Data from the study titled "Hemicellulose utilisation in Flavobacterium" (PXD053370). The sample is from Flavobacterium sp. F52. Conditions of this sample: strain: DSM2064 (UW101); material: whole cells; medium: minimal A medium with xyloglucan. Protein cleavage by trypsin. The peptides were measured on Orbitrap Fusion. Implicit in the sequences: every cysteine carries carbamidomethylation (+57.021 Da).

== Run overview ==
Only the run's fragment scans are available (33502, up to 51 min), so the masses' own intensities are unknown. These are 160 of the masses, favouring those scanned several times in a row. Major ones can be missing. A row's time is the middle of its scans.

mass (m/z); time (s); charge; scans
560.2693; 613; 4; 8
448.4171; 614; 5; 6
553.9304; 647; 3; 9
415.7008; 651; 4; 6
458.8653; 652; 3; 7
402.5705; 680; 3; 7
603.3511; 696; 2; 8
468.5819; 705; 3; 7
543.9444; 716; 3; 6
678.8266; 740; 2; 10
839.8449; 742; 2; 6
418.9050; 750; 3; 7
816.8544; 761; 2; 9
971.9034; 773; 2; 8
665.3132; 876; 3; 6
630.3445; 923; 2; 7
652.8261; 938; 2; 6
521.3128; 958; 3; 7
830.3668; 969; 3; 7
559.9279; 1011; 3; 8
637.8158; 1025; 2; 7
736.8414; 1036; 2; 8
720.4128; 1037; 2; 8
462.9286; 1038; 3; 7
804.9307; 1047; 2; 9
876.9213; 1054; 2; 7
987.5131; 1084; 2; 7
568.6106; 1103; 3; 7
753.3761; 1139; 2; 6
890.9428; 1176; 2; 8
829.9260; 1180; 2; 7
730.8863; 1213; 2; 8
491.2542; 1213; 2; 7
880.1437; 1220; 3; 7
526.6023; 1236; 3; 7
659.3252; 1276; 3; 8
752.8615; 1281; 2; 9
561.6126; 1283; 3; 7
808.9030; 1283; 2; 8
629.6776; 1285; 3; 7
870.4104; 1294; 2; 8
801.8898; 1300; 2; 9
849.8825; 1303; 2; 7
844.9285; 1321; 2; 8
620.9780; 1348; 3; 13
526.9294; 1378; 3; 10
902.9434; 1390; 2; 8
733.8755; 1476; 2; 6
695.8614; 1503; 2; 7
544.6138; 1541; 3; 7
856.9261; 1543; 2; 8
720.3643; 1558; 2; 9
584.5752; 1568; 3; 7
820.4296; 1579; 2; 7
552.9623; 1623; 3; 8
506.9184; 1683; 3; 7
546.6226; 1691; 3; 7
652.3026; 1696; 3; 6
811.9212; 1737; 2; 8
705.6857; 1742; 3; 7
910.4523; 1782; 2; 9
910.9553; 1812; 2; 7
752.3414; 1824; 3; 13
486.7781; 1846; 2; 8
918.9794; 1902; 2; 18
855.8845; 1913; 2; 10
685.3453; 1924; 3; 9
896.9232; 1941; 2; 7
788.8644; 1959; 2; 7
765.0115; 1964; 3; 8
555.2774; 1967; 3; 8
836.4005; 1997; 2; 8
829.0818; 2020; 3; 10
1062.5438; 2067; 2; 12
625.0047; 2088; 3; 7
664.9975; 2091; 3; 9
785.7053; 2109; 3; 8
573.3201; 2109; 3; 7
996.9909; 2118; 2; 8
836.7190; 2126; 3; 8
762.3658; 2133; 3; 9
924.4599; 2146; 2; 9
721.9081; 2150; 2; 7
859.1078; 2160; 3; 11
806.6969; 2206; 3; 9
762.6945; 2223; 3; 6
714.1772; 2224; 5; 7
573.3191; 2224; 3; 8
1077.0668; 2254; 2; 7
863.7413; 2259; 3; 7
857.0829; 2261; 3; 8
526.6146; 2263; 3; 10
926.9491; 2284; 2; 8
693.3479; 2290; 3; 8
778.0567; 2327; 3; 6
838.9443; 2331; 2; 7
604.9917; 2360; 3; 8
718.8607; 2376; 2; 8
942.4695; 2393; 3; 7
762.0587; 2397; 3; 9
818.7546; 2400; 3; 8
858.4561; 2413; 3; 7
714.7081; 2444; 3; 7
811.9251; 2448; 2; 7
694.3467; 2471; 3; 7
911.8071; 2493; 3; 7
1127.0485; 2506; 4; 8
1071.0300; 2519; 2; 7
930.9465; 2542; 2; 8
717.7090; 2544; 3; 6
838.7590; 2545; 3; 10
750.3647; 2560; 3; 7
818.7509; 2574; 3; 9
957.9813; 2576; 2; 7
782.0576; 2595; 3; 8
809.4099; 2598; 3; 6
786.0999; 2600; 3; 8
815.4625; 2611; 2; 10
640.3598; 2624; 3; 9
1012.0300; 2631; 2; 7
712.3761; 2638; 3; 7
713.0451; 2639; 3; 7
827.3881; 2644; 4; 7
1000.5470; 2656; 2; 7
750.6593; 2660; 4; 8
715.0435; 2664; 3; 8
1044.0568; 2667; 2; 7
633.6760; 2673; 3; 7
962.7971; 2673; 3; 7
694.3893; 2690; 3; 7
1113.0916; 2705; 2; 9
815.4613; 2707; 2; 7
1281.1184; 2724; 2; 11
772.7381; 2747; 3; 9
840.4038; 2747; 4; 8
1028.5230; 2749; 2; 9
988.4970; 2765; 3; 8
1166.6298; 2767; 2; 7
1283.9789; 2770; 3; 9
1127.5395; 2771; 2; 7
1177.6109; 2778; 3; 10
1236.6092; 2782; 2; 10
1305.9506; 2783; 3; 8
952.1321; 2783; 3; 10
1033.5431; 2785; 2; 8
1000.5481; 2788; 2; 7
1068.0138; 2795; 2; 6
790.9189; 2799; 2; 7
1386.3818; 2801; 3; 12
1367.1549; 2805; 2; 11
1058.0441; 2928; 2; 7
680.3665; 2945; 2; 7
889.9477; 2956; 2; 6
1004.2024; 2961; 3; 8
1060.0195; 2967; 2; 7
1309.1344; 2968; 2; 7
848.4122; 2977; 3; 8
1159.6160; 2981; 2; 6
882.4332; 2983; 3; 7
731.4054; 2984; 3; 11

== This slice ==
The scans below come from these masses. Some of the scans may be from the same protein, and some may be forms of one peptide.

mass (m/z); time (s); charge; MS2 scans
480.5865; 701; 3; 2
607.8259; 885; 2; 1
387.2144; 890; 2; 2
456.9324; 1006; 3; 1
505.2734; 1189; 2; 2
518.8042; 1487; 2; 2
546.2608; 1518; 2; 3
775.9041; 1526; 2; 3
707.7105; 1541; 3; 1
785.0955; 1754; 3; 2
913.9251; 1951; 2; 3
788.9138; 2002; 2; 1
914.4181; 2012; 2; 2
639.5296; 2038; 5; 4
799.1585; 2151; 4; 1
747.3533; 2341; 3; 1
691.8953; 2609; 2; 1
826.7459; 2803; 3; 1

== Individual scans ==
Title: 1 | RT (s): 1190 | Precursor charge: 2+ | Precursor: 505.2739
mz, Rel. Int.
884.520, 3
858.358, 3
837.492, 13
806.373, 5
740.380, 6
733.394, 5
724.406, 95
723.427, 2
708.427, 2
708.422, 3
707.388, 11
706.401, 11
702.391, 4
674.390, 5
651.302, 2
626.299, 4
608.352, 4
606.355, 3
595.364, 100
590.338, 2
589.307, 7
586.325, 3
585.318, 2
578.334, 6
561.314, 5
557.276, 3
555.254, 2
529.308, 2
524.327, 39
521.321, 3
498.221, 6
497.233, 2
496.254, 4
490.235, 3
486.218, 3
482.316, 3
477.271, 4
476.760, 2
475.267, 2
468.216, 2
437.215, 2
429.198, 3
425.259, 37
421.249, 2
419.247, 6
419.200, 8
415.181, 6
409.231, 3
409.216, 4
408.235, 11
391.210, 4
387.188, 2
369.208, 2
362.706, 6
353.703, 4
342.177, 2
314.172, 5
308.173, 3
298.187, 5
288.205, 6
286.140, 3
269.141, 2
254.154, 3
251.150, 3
Annotated peaks: 288.205 is y2 +LR | 425.259 is y3 +H | 524.327 is y4 +V | 595.364 is y5 +A | 298.187 is y5++ | 724.406 is y6 +E | 362.706 is y6++ | 837.492 is y7 +L | 419.247 is y7++ | 476.760 is y8++ +D | 286.140 is b3 +GDL | 415.181 is b4 +E | 486.218 is b5 +A | 408.235 is y3-NH3 | 254.154 is y4-NH3++ | 578.334 is y5-NH3 | 706.401 is y6-H2O | 707.388 is y6-NH3 | 353.703 is y6-H2O++ | 409.216 is b8-H2O++ | 387.188 is a4 | 251.150 is internal HL | 429.198 is internal DLEA | 437.215 is internal EAVH
First choice: GDLEAVHLR [very strong]

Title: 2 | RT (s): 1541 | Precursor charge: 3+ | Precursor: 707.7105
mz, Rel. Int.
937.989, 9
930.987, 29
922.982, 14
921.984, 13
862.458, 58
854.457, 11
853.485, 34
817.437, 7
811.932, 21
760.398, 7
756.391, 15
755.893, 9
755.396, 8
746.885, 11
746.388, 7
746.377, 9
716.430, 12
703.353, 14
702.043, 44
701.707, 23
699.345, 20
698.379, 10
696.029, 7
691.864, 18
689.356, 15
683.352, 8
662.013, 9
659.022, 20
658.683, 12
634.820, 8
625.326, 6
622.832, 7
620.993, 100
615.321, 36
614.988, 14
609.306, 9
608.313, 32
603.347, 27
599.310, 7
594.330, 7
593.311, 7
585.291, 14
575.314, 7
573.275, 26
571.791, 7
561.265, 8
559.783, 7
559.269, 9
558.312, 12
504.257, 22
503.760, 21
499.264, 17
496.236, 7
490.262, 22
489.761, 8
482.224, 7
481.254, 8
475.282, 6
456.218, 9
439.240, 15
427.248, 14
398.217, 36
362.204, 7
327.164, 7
Annotated peaks: 490.262 is y4 | 603.347 is y5 +L | 716.430 is y6 +I | 853.485 is y7 +H | 427.248 is y7++ | 558.312 is y9++ +YV | 622.832 is y10++ +E | 755.396 is y12++ +QH | 811.932 is y13++ +I | 862.458 is y14++ +T | 930.987 is y15++ +H | 620.993 is y15+++ | 398.217 is b3 +FIH | 499.264 is b4 +T | 439.240 is b7++ +IQH | 503.760 is b8++ +E | 585.291 is b9++ +Y | 634.820 is b10++ +V | 703.353 is b11++ +H | 746.388 is y12-H2O++ | 746.885 is y12-NH3++ | 921.984 is y15-H2O++ | 481.254 is b4-H2O | 594.330 is b5-H2O | 701.707 is prec-H2O+++ | 702.043 is prec-NH3+++ | 504.257 is b8++ isotope | 755.893 is y12++ isotope | 756.391 is y12++ 2nd isotope
First choice: FIHTIQHEYVHILNQTK [very strong]

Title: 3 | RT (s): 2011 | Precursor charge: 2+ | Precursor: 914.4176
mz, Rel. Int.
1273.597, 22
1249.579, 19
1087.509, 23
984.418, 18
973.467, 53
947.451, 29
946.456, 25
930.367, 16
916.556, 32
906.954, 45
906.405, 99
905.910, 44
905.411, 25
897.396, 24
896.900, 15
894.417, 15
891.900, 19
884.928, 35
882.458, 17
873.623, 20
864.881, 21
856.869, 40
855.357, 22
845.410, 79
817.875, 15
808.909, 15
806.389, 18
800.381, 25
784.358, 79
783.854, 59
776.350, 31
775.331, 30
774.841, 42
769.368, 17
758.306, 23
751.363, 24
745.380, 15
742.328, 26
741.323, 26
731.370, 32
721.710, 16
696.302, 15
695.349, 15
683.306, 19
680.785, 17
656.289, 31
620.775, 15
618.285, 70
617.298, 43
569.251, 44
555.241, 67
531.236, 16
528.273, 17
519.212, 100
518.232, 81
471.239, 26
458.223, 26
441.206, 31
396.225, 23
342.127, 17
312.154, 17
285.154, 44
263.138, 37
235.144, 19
Annotated peaks: 519.212 is y4 | 618.285 is y5 +V | 731.370 is y6 +L | 845.410 is y7 +N | 973.467 is y8 +Q | 1087.509 is y9 +N | 1273.597 is y10 +W | 864.881 is y13++ +YYE | 263.138 is b2 +VY | 555.241 is b4 +YE | 741.323 is b5 +W | 855.357 is b6 +N | 774.841 is y12-NH3++ | 235.144 is a2 | 905.411 is prec-H2O++ | 905.910 is prec-NH3++
First choice: VYYEWNQNLVDNN[+0.9840]R [weak] or VYYEWNQNLVDN[+0.9840]NR [very weak] or VYYEWNQN[+0.9840]LVDNNR [very weak]
The fragments leave the site open.

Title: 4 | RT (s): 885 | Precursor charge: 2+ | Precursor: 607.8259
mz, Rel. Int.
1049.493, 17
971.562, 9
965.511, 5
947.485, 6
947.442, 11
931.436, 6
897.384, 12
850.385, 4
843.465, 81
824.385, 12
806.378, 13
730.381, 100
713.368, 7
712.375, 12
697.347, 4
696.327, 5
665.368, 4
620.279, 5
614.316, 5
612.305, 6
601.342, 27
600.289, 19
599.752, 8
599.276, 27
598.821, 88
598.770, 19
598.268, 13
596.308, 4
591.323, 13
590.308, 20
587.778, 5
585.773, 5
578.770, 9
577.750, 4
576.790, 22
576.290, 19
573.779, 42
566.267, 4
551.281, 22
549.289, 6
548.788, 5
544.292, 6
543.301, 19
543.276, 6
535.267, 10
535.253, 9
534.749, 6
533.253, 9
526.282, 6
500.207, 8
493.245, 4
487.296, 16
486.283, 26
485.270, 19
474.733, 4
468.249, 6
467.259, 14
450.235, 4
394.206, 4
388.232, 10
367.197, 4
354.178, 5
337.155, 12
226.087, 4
Annotated peaks: 388.232 is y3 +NVR | 487.296 is y4 +V | 601.342 is y5 +N | 730.381 is y6 +E | 843.465 is y7 +L | 971.562 is y8 +K | 486.283 is y8++ | 543.301 is y9++ +N | 485.270 is b4 | 614.316 is b5 +E | 712.375 is y6-H2O | 354.178 is b3-H2O | 467.259 is b4-H2O | 468.249 is b4-NH3 | 596.308 is b5-H2O | 598.821 is prec-H2O++
First choice: ENKLENVNVR [very strong]

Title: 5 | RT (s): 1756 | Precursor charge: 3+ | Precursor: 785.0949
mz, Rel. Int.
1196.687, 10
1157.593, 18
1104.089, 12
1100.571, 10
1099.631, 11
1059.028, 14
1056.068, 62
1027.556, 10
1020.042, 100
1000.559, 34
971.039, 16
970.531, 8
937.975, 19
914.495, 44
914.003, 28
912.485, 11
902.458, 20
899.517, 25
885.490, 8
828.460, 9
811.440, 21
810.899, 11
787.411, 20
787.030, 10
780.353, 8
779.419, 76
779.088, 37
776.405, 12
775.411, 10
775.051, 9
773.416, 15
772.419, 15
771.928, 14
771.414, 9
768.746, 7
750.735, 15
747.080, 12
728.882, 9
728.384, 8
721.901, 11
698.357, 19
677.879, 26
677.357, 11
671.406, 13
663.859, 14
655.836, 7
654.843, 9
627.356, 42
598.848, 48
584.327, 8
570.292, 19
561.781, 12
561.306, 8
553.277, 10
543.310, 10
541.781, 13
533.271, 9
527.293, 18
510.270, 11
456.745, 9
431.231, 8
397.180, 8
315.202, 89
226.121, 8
Annotated peaks: 315.202 is y3 +PAK | 543.310 is y5 +LD | 671.406 is y6 +K | 899.517 is y8 +ID | 1000.559 is y9 +T | 1099.631 is y10 +V | 1196.687 is y11 +P | 598.848 is y11++ | 627.356 is y12++ +G | 677.879 is y13++ +T | 771.928 is y15++ +TS | 828.460 is y16++ +I | 885.490 is y17++ +N | 914.003 is y18++ +G | 970.531 is y19++ +L | 1027.556 is y20++ +N | 1056.068 is y21++ +G | 747.080 is y22+++ +K | 527.293 is b5 | 698.357 is b7 +GN | 811.440 is b8 +I | 912.485 is b9 +T | 456.745 is b9++ | 1100.571 is b11 +ST | 1157.593 is b12 +G | 677.357 is b14++ +PV | 1020.042 is b20++ | 1104.089 is b22++ +PA | 226.121 is b2-NH3 | 397.180 is b4-NH3 | 510.270 is b5-NH3 | 541.781 is b11-H2O++ | 570.292 is b12-H2O++ | 775.411 is b16-H2O++ | 779.088 is prec-H2O+++ | 779.419 is prec-NH3+++ | 971.039 is y19++ isotope
First choice: NKGNLGNITSTGPVTIDKLDPAK [very strong]

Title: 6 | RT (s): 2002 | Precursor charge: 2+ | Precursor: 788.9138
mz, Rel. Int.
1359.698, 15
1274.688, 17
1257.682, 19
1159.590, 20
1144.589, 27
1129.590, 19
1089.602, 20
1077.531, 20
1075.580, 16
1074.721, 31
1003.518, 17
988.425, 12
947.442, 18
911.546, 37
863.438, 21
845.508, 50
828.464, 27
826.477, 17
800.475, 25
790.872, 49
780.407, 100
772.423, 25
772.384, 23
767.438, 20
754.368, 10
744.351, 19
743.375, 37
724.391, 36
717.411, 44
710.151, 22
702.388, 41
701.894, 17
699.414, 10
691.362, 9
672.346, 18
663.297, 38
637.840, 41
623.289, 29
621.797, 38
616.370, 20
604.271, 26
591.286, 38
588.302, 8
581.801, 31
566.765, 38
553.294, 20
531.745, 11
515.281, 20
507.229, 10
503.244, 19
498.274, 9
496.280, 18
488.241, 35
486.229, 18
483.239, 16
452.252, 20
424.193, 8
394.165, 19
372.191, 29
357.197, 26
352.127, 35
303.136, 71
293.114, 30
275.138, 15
Annotated peaks: nothing assigned
First choice: not identified

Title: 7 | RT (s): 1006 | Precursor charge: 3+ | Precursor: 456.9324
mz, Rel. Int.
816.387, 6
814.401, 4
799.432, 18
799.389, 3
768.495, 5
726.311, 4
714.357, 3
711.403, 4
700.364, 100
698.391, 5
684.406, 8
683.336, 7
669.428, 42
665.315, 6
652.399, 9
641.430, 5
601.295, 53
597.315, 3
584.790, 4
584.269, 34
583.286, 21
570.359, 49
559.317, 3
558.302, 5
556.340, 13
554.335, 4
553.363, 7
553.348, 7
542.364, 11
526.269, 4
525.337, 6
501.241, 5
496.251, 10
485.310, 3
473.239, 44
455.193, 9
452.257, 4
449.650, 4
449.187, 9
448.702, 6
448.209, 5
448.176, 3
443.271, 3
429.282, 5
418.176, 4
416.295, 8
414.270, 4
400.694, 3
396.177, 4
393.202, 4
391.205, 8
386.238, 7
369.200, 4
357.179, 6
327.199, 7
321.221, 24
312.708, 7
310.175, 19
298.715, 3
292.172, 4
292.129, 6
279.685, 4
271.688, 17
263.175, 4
Annotated peaks: 310.175 is y2 +YK | 473.239 is y3 +Y | 601.295 is y4 +Q | 700.364 is y5 +V | 799.432 is y6 +V | 386.238 is b3 +KKE | 570.359 is b5 +AI | 669.428 is b6 +V | 768.495 is b7 +V | 583.286 is y4-H2O | 584.269 is y4-NH3 | 683.336 is y5-NH3 | 652.399 is b6-NH3 | 542.364 is a5 | 641.430 is a6 | 292.129 is internal QY | 327.199 is internal VVQ | 455.193 is internal QYY
First choice: KKEAIVVQYYK [very strong]

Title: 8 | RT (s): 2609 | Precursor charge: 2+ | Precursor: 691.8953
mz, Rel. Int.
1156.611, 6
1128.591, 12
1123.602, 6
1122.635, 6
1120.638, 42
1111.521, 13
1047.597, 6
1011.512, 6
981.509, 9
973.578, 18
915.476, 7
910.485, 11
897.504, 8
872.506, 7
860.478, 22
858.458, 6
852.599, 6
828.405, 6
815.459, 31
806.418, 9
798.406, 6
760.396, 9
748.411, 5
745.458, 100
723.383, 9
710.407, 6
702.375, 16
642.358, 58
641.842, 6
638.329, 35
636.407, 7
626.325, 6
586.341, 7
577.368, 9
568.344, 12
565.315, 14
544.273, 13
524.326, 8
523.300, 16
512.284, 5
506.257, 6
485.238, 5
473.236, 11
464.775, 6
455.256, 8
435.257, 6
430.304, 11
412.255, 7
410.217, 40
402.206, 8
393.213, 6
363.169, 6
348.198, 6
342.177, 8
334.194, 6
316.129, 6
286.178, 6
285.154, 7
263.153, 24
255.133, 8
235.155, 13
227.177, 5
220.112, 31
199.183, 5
Annotated peaks: 702.375 is y6 | 815.459 is y7 +I | 464.775 is y8++ +L | 227.177 is b2 +LL | 455.256 is b4 +NN | 568.344 is b5 +L | 199.183 is a2
First choice: LLNNLIIDALDR [strong]

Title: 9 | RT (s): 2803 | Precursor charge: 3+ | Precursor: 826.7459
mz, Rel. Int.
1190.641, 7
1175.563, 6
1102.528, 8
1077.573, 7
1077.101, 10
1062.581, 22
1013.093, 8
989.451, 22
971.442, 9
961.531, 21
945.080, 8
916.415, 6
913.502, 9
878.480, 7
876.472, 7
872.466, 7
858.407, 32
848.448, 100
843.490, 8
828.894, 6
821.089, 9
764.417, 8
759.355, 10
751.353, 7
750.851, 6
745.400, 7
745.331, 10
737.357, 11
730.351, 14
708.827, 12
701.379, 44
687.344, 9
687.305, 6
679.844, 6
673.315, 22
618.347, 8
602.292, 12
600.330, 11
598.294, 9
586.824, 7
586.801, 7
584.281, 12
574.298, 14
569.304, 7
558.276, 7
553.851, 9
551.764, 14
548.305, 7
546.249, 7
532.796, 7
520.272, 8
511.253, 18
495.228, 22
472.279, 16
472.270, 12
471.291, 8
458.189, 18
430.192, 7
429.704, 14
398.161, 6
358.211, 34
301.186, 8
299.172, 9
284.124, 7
Annotated peaks: 301.186 is y3 +PGK | 358.211 is y4 +G | 471.291 is y5 +I | 600.330 is y6 +E | 701.379 is y7 +T | 848.448 is y8 +F | 961.531 is y9 +L | 1062.581 is y10 +T | 1190.641 is y12 +GA | 745.400 is y15++ +IAD | 602.292 is b5 | 730.351 is b6 +Q | 858.407 is b7 +Q | 989.451 is b8 +M | 1102.528 is b9 +I | 472.270 is y9-H2O++ | 586.824 is y12-H2O++ | 679.844 is y14-H2O++ | 584.281 is b5-H2O | 971.442 is b8-H2O | 574.298 is a5
First choice: WTQSVQQMIADGATLFTEIGPGK [very strong]

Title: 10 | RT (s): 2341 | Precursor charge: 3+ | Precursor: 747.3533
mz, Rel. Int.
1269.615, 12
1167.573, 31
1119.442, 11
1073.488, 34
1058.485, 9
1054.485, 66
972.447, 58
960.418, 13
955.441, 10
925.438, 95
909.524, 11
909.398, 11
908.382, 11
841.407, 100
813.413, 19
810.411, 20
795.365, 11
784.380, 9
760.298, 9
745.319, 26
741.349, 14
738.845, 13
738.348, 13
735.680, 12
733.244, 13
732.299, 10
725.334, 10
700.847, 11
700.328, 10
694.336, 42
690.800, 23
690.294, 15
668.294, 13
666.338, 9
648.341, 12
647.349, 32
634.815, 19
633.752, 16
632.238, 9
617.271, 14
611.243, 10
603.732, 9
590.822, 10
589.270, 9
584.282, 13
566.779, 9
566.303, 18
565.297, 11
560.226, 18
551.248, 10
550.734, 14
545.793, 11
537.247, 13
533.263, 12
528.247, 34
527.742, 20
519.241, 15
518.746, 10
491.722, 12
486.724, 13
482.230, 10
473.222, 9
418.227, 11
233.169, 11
Annotated peaks: 647.349 is y5 | 810.411 is y6 +Y | 925.438 is y7 +D | 1054.485 is y8 +E | 527.742 is y8++ | 1167.573 is y9 +I | 584.282 is y9++ | 634.815 is y10++ +T | 700.328 is y11++ +M | 418.227 is b4 | 565.297 is b5 +F | 694.336 is b6 +E | 841.407 is b7 +F | 972.447 is b8 +M | 486.724 is b8++ | 1073.488 is b9 +T | 537.247 is b9++ | 909.398 is b15++ | 518.746 is y8-H2O++ | 519.241 is y8-NH3++ | 528.247 is b9-H2O++ | 666.338 is a6 | 813.413 is a7 | 741.349 is prec-H2O+++
First choice: STTKFEFMTIEDYSHLYK [very strong]

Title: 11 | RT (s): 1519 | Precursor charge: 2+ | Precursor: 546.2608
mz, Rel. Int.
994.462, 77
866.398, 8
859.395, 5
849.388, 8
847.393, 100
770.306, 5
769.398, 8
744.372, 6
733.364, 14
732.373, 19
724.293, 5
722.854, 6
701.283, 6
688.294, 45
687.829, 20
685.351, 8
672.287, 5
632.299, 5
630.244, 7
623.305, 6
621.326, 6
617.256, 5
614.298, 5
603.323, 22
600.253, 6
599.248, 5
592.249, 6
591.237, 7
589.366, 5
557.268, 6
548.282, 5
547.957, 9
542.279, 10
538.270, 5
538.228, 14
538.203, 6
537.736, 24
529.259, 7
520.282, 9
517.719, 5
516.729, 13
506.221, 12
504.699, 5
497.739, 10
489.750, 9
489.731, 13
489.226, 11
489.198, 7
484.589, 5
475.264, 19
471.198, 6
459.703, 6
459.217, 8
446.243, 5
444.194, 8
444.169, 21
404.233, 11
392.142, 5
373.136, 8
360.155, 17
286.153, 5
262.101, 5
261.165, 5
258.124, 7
Annotated peaks: 404.233 is y3 +WAK | 475.264 is y4 +A | 603.323 is y5 +Q | 732.373 is y6 +E | 847.393 is y7 +D | 994.462 is y8 +F | 497.739 is y8++ | 360.155 is b3 +PFD | 489.198 is b4 +E | 617.256 is b5 +Q | 688.294 is b6 +A | 489.226 is y8-NH3++ | 599.248 is b5-H2O | 258.124 is internal AW | 373.136 is internal DEQ | 444.169 is internal DEQA | 489.731 is y8-NH3++ isotope
First choice: PFDEQAWAK [very strong]

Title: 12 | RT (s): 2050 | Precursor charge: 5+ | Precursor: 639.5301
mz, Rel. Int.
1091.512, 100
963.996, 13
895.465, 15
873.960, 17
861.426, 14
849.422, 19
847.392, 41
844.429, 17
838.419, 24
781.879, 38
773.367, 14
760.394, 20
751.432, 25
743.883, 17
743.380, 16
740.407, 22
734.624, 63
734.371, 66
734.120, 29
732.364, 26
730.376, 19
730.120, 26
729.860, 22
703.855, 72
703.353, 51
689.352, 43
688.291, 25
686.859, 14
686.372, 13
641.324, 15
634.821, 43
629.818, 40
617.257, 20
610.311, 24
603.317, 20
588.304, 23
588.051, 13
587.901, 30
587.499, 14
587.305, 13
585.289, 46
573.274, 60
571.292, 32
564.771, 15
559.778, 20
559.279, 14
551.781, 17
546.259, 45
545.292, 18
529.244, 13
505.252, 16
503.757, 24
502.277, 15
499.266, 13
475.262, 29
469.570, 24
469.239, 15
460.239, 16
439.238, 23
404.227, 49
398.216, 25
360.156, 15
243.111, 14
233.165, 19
Against scan 2, the neutral mass is about 1072.50 Da heavier. The peaks in common include that scan's b3, b4, b7++, b8++, b9++, b10++ and b11++.
Annotated peaks: 404.227 is y3 +WAK | 475.262 is y4 +A | 603.317 is y5 +Q | 732.364 is y6 +E | 847.392 is y7 +D | 1091.512 is y9 +PF | 546.259 is y9++ | 610.311 is y10++ +K | 781.879 is y13++ +NQT | 838.419 is y14++ +L | 559.279 is y14+++ | 861.426 is y21+++ | 587.499 is y24^5 +HTI | 398.216 is b3 +FIH | 499.266 is b4 +T | 740.407 is b6 +IQ | 439.238 is b7++ +H | 503.757 is b8++ +E | 585.289 is b9++ +Y | 634.821 is b10++ +V | 703.353 is b11++ +H | 469.239 is b11+++ | 773.367 is y13-NH3++ | 233.165 is a2 | 360.156 is internal PFD | 617.257 is internal PFDEQ | 688.291 is internal PFDEQA | 469.570 is b11+++ isotope | 703.855 is b11++ isotope
First choice: FIHTIQHEYVHILNQTKPFDEQAWAK [very strong]

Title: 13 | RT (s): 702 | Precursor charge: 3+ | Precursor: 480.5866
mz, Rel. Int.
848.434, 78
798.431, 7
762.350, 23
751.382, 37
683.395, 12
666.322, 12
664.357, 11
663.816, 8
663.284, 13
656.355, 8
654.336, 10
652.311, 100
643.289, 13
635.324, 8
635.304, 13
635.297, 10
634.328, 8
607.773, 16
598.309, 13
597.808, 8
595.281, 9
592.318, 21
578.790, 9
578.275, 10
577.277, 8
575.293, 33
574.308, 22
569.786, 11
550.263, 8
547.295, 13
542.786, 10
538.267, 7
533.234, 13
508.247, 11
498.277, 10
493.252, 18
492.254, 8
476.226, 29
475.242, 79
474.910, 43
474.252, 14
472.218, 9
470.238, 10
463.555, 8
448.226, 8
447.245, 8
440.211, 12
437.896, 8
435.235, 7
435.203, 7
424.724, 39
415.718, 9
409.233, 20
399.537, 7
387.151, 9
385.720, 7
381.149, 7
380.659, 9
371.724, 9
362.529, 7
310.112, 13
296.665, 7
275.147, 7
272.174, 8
Annotated peaks: 272.174 is y2 +PR | 409.233 is y3 +H | 538.267 is y4 +E | 652.311 is y5 +N | 751.382 is y6 +V | 848.434 is y7 +P | 424.724 is y7++ | 474.252 is y8++ +V | 542.786 is y9++ +H | 656.355 is y11++ +VQ | 493.252 is b4 | 592.318 is b5 +V | 296.665 is b5++ | 635.297 is y5-NH3 | 415.718 is y7-H2O++ | 597.808 is y10-H2O++ | 598.309 is y10-NH3++ | 475.242 is b4-H2O | 476.226 is b4-NH3 | 574.308 is b5-H2O | 575.293 is b5-NH3 | 385.720 is b7-H2O++ | 474.910 is prec-NH3+++ | 381.149 is internal NEH | 440.211 is internal PVNE | 577.277 is internal PVNEH
First choice: QVQHVPVNEHPR [very strong]

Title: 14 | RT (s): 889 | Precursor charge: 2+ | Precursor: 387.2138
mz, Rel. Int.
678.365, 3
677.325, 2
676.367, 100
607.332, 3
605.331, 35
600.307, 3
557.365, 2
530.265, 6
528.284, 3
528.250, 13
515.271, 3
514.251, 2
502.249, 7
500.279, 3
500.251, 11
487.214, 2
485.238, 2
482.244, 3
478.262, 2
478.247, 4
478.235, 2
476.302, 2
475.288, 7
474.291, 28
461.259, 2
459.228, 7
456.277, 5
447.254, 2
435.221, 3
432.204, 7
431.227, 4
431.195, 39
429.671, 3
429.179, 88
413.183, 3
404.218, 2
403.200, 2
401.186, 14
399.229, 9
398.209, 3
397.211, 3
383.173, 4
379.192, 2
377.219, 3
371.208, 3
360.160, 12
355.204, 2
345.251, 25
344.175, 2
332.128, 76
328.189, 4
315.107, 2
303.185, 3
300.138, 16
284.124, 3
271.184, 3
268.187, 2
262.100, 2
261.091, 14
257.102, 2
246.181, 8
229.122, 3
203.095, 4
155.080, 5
Annotated peaks: 246.181 is y2 +VK | 345.251 is y3 +V | 474.291 is y4 +E | 605.331 is y5 +M | 676.367 is y6 +A | 300.138 is b3 +PAM | 429.179 is b4 +E | 528.250 is b5 +V | 456.277 is y4-H2O | 401.186 is a4 | 500.251 is a5 | 261.091 is internal ME | 328.189 is internal EVV | 332.128 is internal AME | 360.160 is internal MEV | 431.195 is internal AMEV | 459.228 is internal MEVV
First choice: PAMEVVK [very strong]

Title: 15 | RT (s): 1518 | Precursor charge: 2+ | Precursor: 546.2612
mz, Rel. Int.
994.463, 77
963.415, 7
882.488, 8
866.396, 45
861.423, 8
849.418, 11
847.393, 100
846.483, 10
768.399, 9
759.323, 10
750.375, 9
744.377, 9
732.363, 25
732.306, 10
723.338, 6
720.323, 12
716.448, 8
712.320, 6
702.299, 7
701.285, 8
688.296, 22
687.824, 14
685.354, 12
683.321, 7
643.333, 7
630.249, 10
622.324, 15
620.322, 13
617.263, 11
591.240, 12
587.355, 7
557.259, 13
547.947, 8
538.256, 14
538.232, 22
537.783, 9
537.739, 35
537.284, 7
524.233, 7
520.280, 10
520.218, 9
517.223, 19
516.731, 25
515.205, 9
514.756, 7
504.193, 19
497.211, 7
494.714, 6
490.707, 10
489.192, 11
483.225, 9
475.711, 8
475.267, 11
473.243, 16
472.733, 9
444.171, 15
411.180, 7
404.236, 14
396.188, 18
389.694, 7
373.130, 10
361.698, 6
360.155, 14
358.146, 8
Same precursor as scan 11 and at about the same time. Recurring here: scan 11's b4, b5, b6, y3, y4, y6, y7 and y8.
Annotated peaks: 404.236 is y3 +WAK | 475.267 is y4 +A | 732.363 is y6 +EQ | 847.393 is y7 +D | 994.463 is y8 +F | 360.155 is b3 +PFD | 489.192 is b4 +E | 617.263 is b5 +Q | 688.296 is b6 +A | 537.739 is prec-NH3++ | 444.171 is internal DEQA
First choice: PFDEQAWAK [very strong]

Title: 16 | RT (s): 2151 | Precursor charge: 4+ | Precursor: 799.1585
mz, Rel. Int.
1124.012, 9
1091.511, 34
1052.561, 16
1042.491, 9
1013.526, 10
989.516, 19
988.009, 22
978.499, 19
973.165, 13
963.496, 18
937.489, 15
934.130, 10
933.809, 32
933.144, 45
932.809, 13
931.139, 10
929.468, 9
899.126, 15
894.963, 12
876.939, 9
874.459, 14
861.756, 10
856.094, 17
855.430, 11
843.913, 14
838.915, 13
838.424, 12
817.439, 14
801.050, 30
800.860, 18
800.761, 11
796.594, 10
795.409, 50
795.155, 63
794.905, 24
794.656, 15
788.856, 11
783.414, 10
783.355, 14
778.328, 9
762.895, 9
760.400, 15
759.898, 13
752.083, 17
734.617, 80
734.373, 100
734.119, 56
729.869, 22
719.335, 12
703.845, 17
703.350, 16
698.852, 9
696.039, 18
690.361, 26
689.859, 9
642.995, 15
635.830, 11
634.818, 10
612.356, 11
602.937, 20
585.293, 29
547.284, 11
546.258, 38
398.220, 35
The same neutral mass as scan 12, at another charge, but 2 min later. Shared peaks include scan 12's b3, b9++, b10++, b11++, y9, y9++ and y14++.
Annotated peaks: 1091.511 is y9 | 546.258 is y9++ | 838.424 is y14++ | 894.963 is y15++ +I | 963.496 is y16++ +H | 899.126 is y22+++ | 932.809 is y23+++ +T | 978.499 is y24+++ +H | 734.119 is y24++++ | 398.220 is b3 +FIH | 612.356 is b5 +TI | 585.293 is b9++ | 634.818 is b10++ +V | 703.350 is b11++ +H | 759.898 is b12++ +I | 937.489 is b15++ +LNQ | 988.009 is b16++ +T | 794.656 is prec-H2O++++ | 794.905 is prec-NH3++++ | 734.373 is y24++++ isotope | 760.400 is b12++ isotope | 795.155 is prec-NH3++++ isotope | 795.409 is prec-NH3++++ 2nd isotope
First choice: FIHTIQHEYVHILNQTKPFDEQAWAK [strong]

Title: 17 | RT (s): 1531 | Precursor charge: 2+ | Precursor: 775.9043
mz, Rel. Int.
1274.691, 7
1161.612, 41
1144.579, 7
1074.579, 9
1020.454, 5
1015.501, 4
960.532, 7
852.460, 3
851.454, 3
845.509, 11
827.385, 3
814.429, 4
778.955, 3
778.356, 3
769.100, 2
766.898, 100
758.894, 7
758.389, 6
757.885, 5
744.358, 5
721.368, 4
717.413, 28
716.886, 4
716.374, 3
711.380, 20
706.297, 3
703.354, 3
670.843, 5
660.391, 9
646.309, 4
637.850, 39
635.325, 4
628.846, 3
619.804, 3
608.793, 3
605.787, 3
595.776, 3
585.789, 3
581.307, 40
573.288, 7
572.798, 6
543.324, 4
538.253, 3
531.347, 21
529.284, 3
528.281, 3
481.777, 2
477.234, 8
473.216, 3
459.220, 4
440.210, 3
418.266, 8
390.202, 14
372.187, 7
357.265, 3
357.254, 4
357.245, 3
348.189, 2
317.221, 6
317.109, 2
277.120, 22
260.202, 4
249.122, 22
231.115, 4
Annotated peaks: 317.221 is y3 +GLK | 418.266 is y4 +T | 531.347 is y5 +L | 660.391 is y6 +E | 717.413 is y7 +G | 845.509 is y8 +K | 960.532 is y9 +D | 1074.579 is y10 +N | 1161.612 is y11 +S | 581.307 is y11++ | 1274.691 is y12 +I | 637.850 is y12++ | 711.380 is y13++ +F | 277.120 is b2 +EF | 390.202 is b3 +I | 477.234 is b4 +S | 706.297 is b6 +ND | 1020.454 is b9 +KGE | 646.309 is b12++ +LTG | 529.284 is y10-NH3++ | 1144.579 is y11-NH3 | 572.798 is y11-NH3++ | 628.846 is y12-H2O++ | 372.187 is b3-H2O | 459.220 is b4-H2O | 608.793 is b11-H2O++ | 249.122 is a2 | 766.898 is prec-H2O++ | 317.109 is internal SND | 348.189 is internal FIS
First choice: EFISNDKGELTGLK [very strong]

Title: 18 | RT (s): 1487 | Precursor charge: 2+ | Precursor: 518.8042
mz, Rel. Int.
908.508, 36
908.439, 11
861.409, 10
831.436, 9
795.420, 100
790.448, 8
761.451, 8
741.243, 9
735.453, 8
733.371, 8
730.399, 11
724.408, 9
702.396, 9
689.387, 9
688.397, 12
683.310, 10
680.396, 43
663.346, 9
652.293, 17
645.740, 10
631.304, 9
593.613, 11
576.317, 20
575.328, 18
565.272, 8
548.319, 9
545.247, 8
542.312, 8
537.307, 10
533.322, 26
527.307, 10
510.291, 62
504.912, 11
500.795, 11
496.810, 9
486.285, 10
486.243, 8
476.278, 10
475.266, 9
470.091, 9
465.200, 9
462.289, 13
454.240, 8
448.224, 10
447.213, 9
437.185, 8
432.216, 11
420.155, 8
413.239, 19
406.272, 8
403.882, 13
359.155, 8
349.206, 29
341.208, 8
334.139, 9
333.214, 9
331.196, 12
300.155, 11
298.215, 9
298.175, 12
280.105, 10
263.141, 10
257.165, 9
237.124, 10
Annotated peaks: 349.206 is y3 +TTK | 462.289 is y4 +I | 533.322 is y5 +A | 680.396 is y6 +F | 795.420 is y7 +D | 908.508 is y8 +L | 688.397 is b6 | 331.196 is y3-H2O | 510.291 is prec-NH3++ | 334.139 is internal DFA
First choice: KLDFAITTK [very strong]

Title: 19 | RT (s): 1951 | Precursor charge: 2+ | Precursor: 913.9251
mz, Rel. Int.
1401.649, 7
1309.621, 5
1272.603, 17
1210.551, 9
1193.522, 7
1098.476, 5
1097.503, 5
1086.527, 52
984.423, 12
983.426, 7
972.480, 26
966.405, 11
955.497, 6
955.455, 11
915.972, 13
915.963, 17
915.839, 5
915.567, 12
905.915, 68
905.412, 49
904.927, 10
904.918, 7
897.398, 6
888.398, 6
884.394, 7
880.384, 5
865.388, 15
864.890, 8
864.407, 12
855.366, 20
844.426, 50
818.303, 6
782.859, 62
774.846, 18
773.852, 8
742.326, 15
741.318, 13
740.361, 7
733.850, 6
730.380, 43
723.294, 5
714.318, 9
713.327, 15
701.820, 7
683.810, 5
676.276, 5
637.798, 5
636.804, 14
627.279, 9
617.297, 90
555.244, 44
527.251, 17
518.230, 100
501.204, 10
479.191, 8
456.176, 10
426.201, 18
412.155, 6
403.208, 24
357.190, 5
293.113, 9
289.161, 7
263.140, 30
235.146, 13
Annotated peaks: 289.161 is y2 +NR | 403.208 is y3 +N | 518.230 is y4 +D | 617.297 is y5 +V | 730.380 is y6 +L | 844.426 is y7 +N | 972.480 is y8 +Q | 1086.527 is y9 +N | 1272.603 is y10 +W | 636.804 is y10++ | 1401.649 is y11 +E | 782.859 is y12++ +Y | 263.140 is b2 +VY | 426.201 is b3 +Y | 555.244 is b4 +E | 741.318 is b5 +W | 855.366 is b6 +N | 983.426 is b7 +Q | 1210.551 is b9 +NL | 1309.621 is b10 +V | 501.204 is y4-NH3 | 955.455 is y8-NH3 | 773.852 is y12-H2O++ | 966.405 is b7-NH3 | 1193.522 is b9-NH3 | 235.146 is a2 | 527.251 is a4 | 713.327 is a5 | 904.918 is prec-H2O++ | 905.412 is prec-NH3++ | 293.113 is internal YE | 456.176 is internal YYE | 479.191 is internal YEW | 905.915 is prec-NH3++ isotope
First choice: VYYEWNQNLVDNNR [very strong]

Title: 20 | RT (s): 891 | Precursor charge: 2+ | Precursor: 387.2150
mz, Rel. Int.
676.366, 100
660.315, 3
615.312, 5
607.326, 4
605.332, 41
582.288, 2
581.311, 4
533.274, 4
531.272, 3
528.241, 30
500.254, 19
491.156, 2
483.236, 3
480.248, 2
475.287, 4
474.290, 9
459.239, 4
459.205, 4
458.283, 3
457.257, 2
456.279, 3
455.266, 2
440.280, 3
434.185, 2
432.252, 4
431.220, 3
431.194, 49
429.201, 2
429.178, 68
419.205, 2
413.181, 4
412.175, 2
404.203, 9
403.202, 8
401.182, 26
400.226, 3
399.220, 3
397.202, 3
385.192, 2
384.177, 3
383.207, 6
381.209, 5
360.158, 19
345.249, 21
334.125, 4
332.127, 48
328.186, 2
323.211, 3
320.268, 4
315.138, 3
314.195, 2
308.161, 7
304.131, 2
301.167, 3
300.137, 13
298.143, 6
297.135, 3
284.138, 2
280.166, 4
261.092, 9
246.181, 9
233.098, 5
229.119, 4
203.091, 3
Same precursor as scan 14 and at about the same time. The peaks in common include that scan's b3, b4, b5, y2, y3, y4, y5 and y6.
Annotated peaks: 246.181 is y2 +VK | 345.249 is y3 +V | 474.290 is y4 +E | 605.332 is y5 +M | 676.366 is y6 +A | 300.137 is b3 +PAM | 429.178 is b4 +E | 528.241 is b5 +V | 456.279 is y4-H2O | 401.182 is a4 | 500.254 is a5 | 229.119 is internal EV | 328.186 is internal EVV | 332.127 is internal AME | 360.158 is internal MEV | 431.194 is internal AMEV
First choice: PAMEVVK [very strong]

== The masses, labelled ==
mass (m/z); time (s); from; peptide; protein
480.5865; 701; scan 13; QVQHVPVNEHPR; -
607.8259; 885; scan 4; ENKLENVNVR; -
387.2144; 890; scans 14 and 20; PAMEVVK; Substrate import-associated zinc metallohydrolase lipoprotein (A0AAC9GJR1)
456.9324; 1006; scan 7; KKEAIVVQYYK; -
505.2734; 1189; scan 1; GDLEAVHLR; -
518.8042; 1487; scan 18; KLDFAITTK; LysR family transcriptional regulator (A0A444W146)
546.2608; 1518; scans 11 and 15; PFDEQAWAK; Substrate import-associated zinc metallohydrolase lipoprotein (A0AAC9GJR1)
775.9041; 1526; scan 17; EFISNDKGELTGLK; -
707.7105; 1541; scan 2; FIHTIQHEYVHILNQTK; Substrate import-associated zinc metallohydrolase lipoprotein (A0AAC9GJR1)
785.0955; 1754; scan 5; NKGNLGNITSTGPVTIDKLDPAK; -
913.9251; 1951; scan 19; VYYEWNQNLVDNNR; Substrate import-associated zinc metallohydrolase lipoprotein (A0AAC9GJR1)
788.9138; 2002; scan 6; unknown; -
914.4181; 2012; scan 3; VYYEWNQNLVDNN[+0.9840]R (site uncertain); Substrate import-associated zinc metallohydrolase lipoprotein (A0AAC9GJR1)
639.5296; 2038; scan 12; FIHTIQHEYVHILNQTKPFDEQAWAK; Substrate import-associated zinc metallohydrolase lipoprotein (A0AAC9GJR1)
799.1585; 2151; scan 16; FIHTIQHEYVHILNQTKPFDEQAWAK; Substrate import-associated zinc metallohydrolase lipoprotein (A0AAC9GJR1)
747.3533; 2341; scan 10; STTKFEFMTIEDYSHLYK; -
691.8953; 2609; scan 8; LLNNLIIDALDR; LysR family transcriptional regulator (A0A444W146)
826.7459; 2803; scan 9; WTQSVQQMIADGATLFTEIGPGK; -

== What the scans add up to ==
- Scans 2, 3, 11, 12, 14, 15, 16, 19 and 20: 5 peptides of Substrate import-associated zinc metallohydrolase lipoprotein (BB050_03801, A0AAC9GJR1, Flavobacterium anhuiense). These scans cover residues 58-71, 83-89 and 157-182 of its 285 residues.
- Scans 8 and 18: 2 peptides of LysR family transcriptional regulator (NU08_1744, A0A444W146, Flavobacterium anhuiense). These scans cover residues 64-75 and 135-143 of its 301 residues.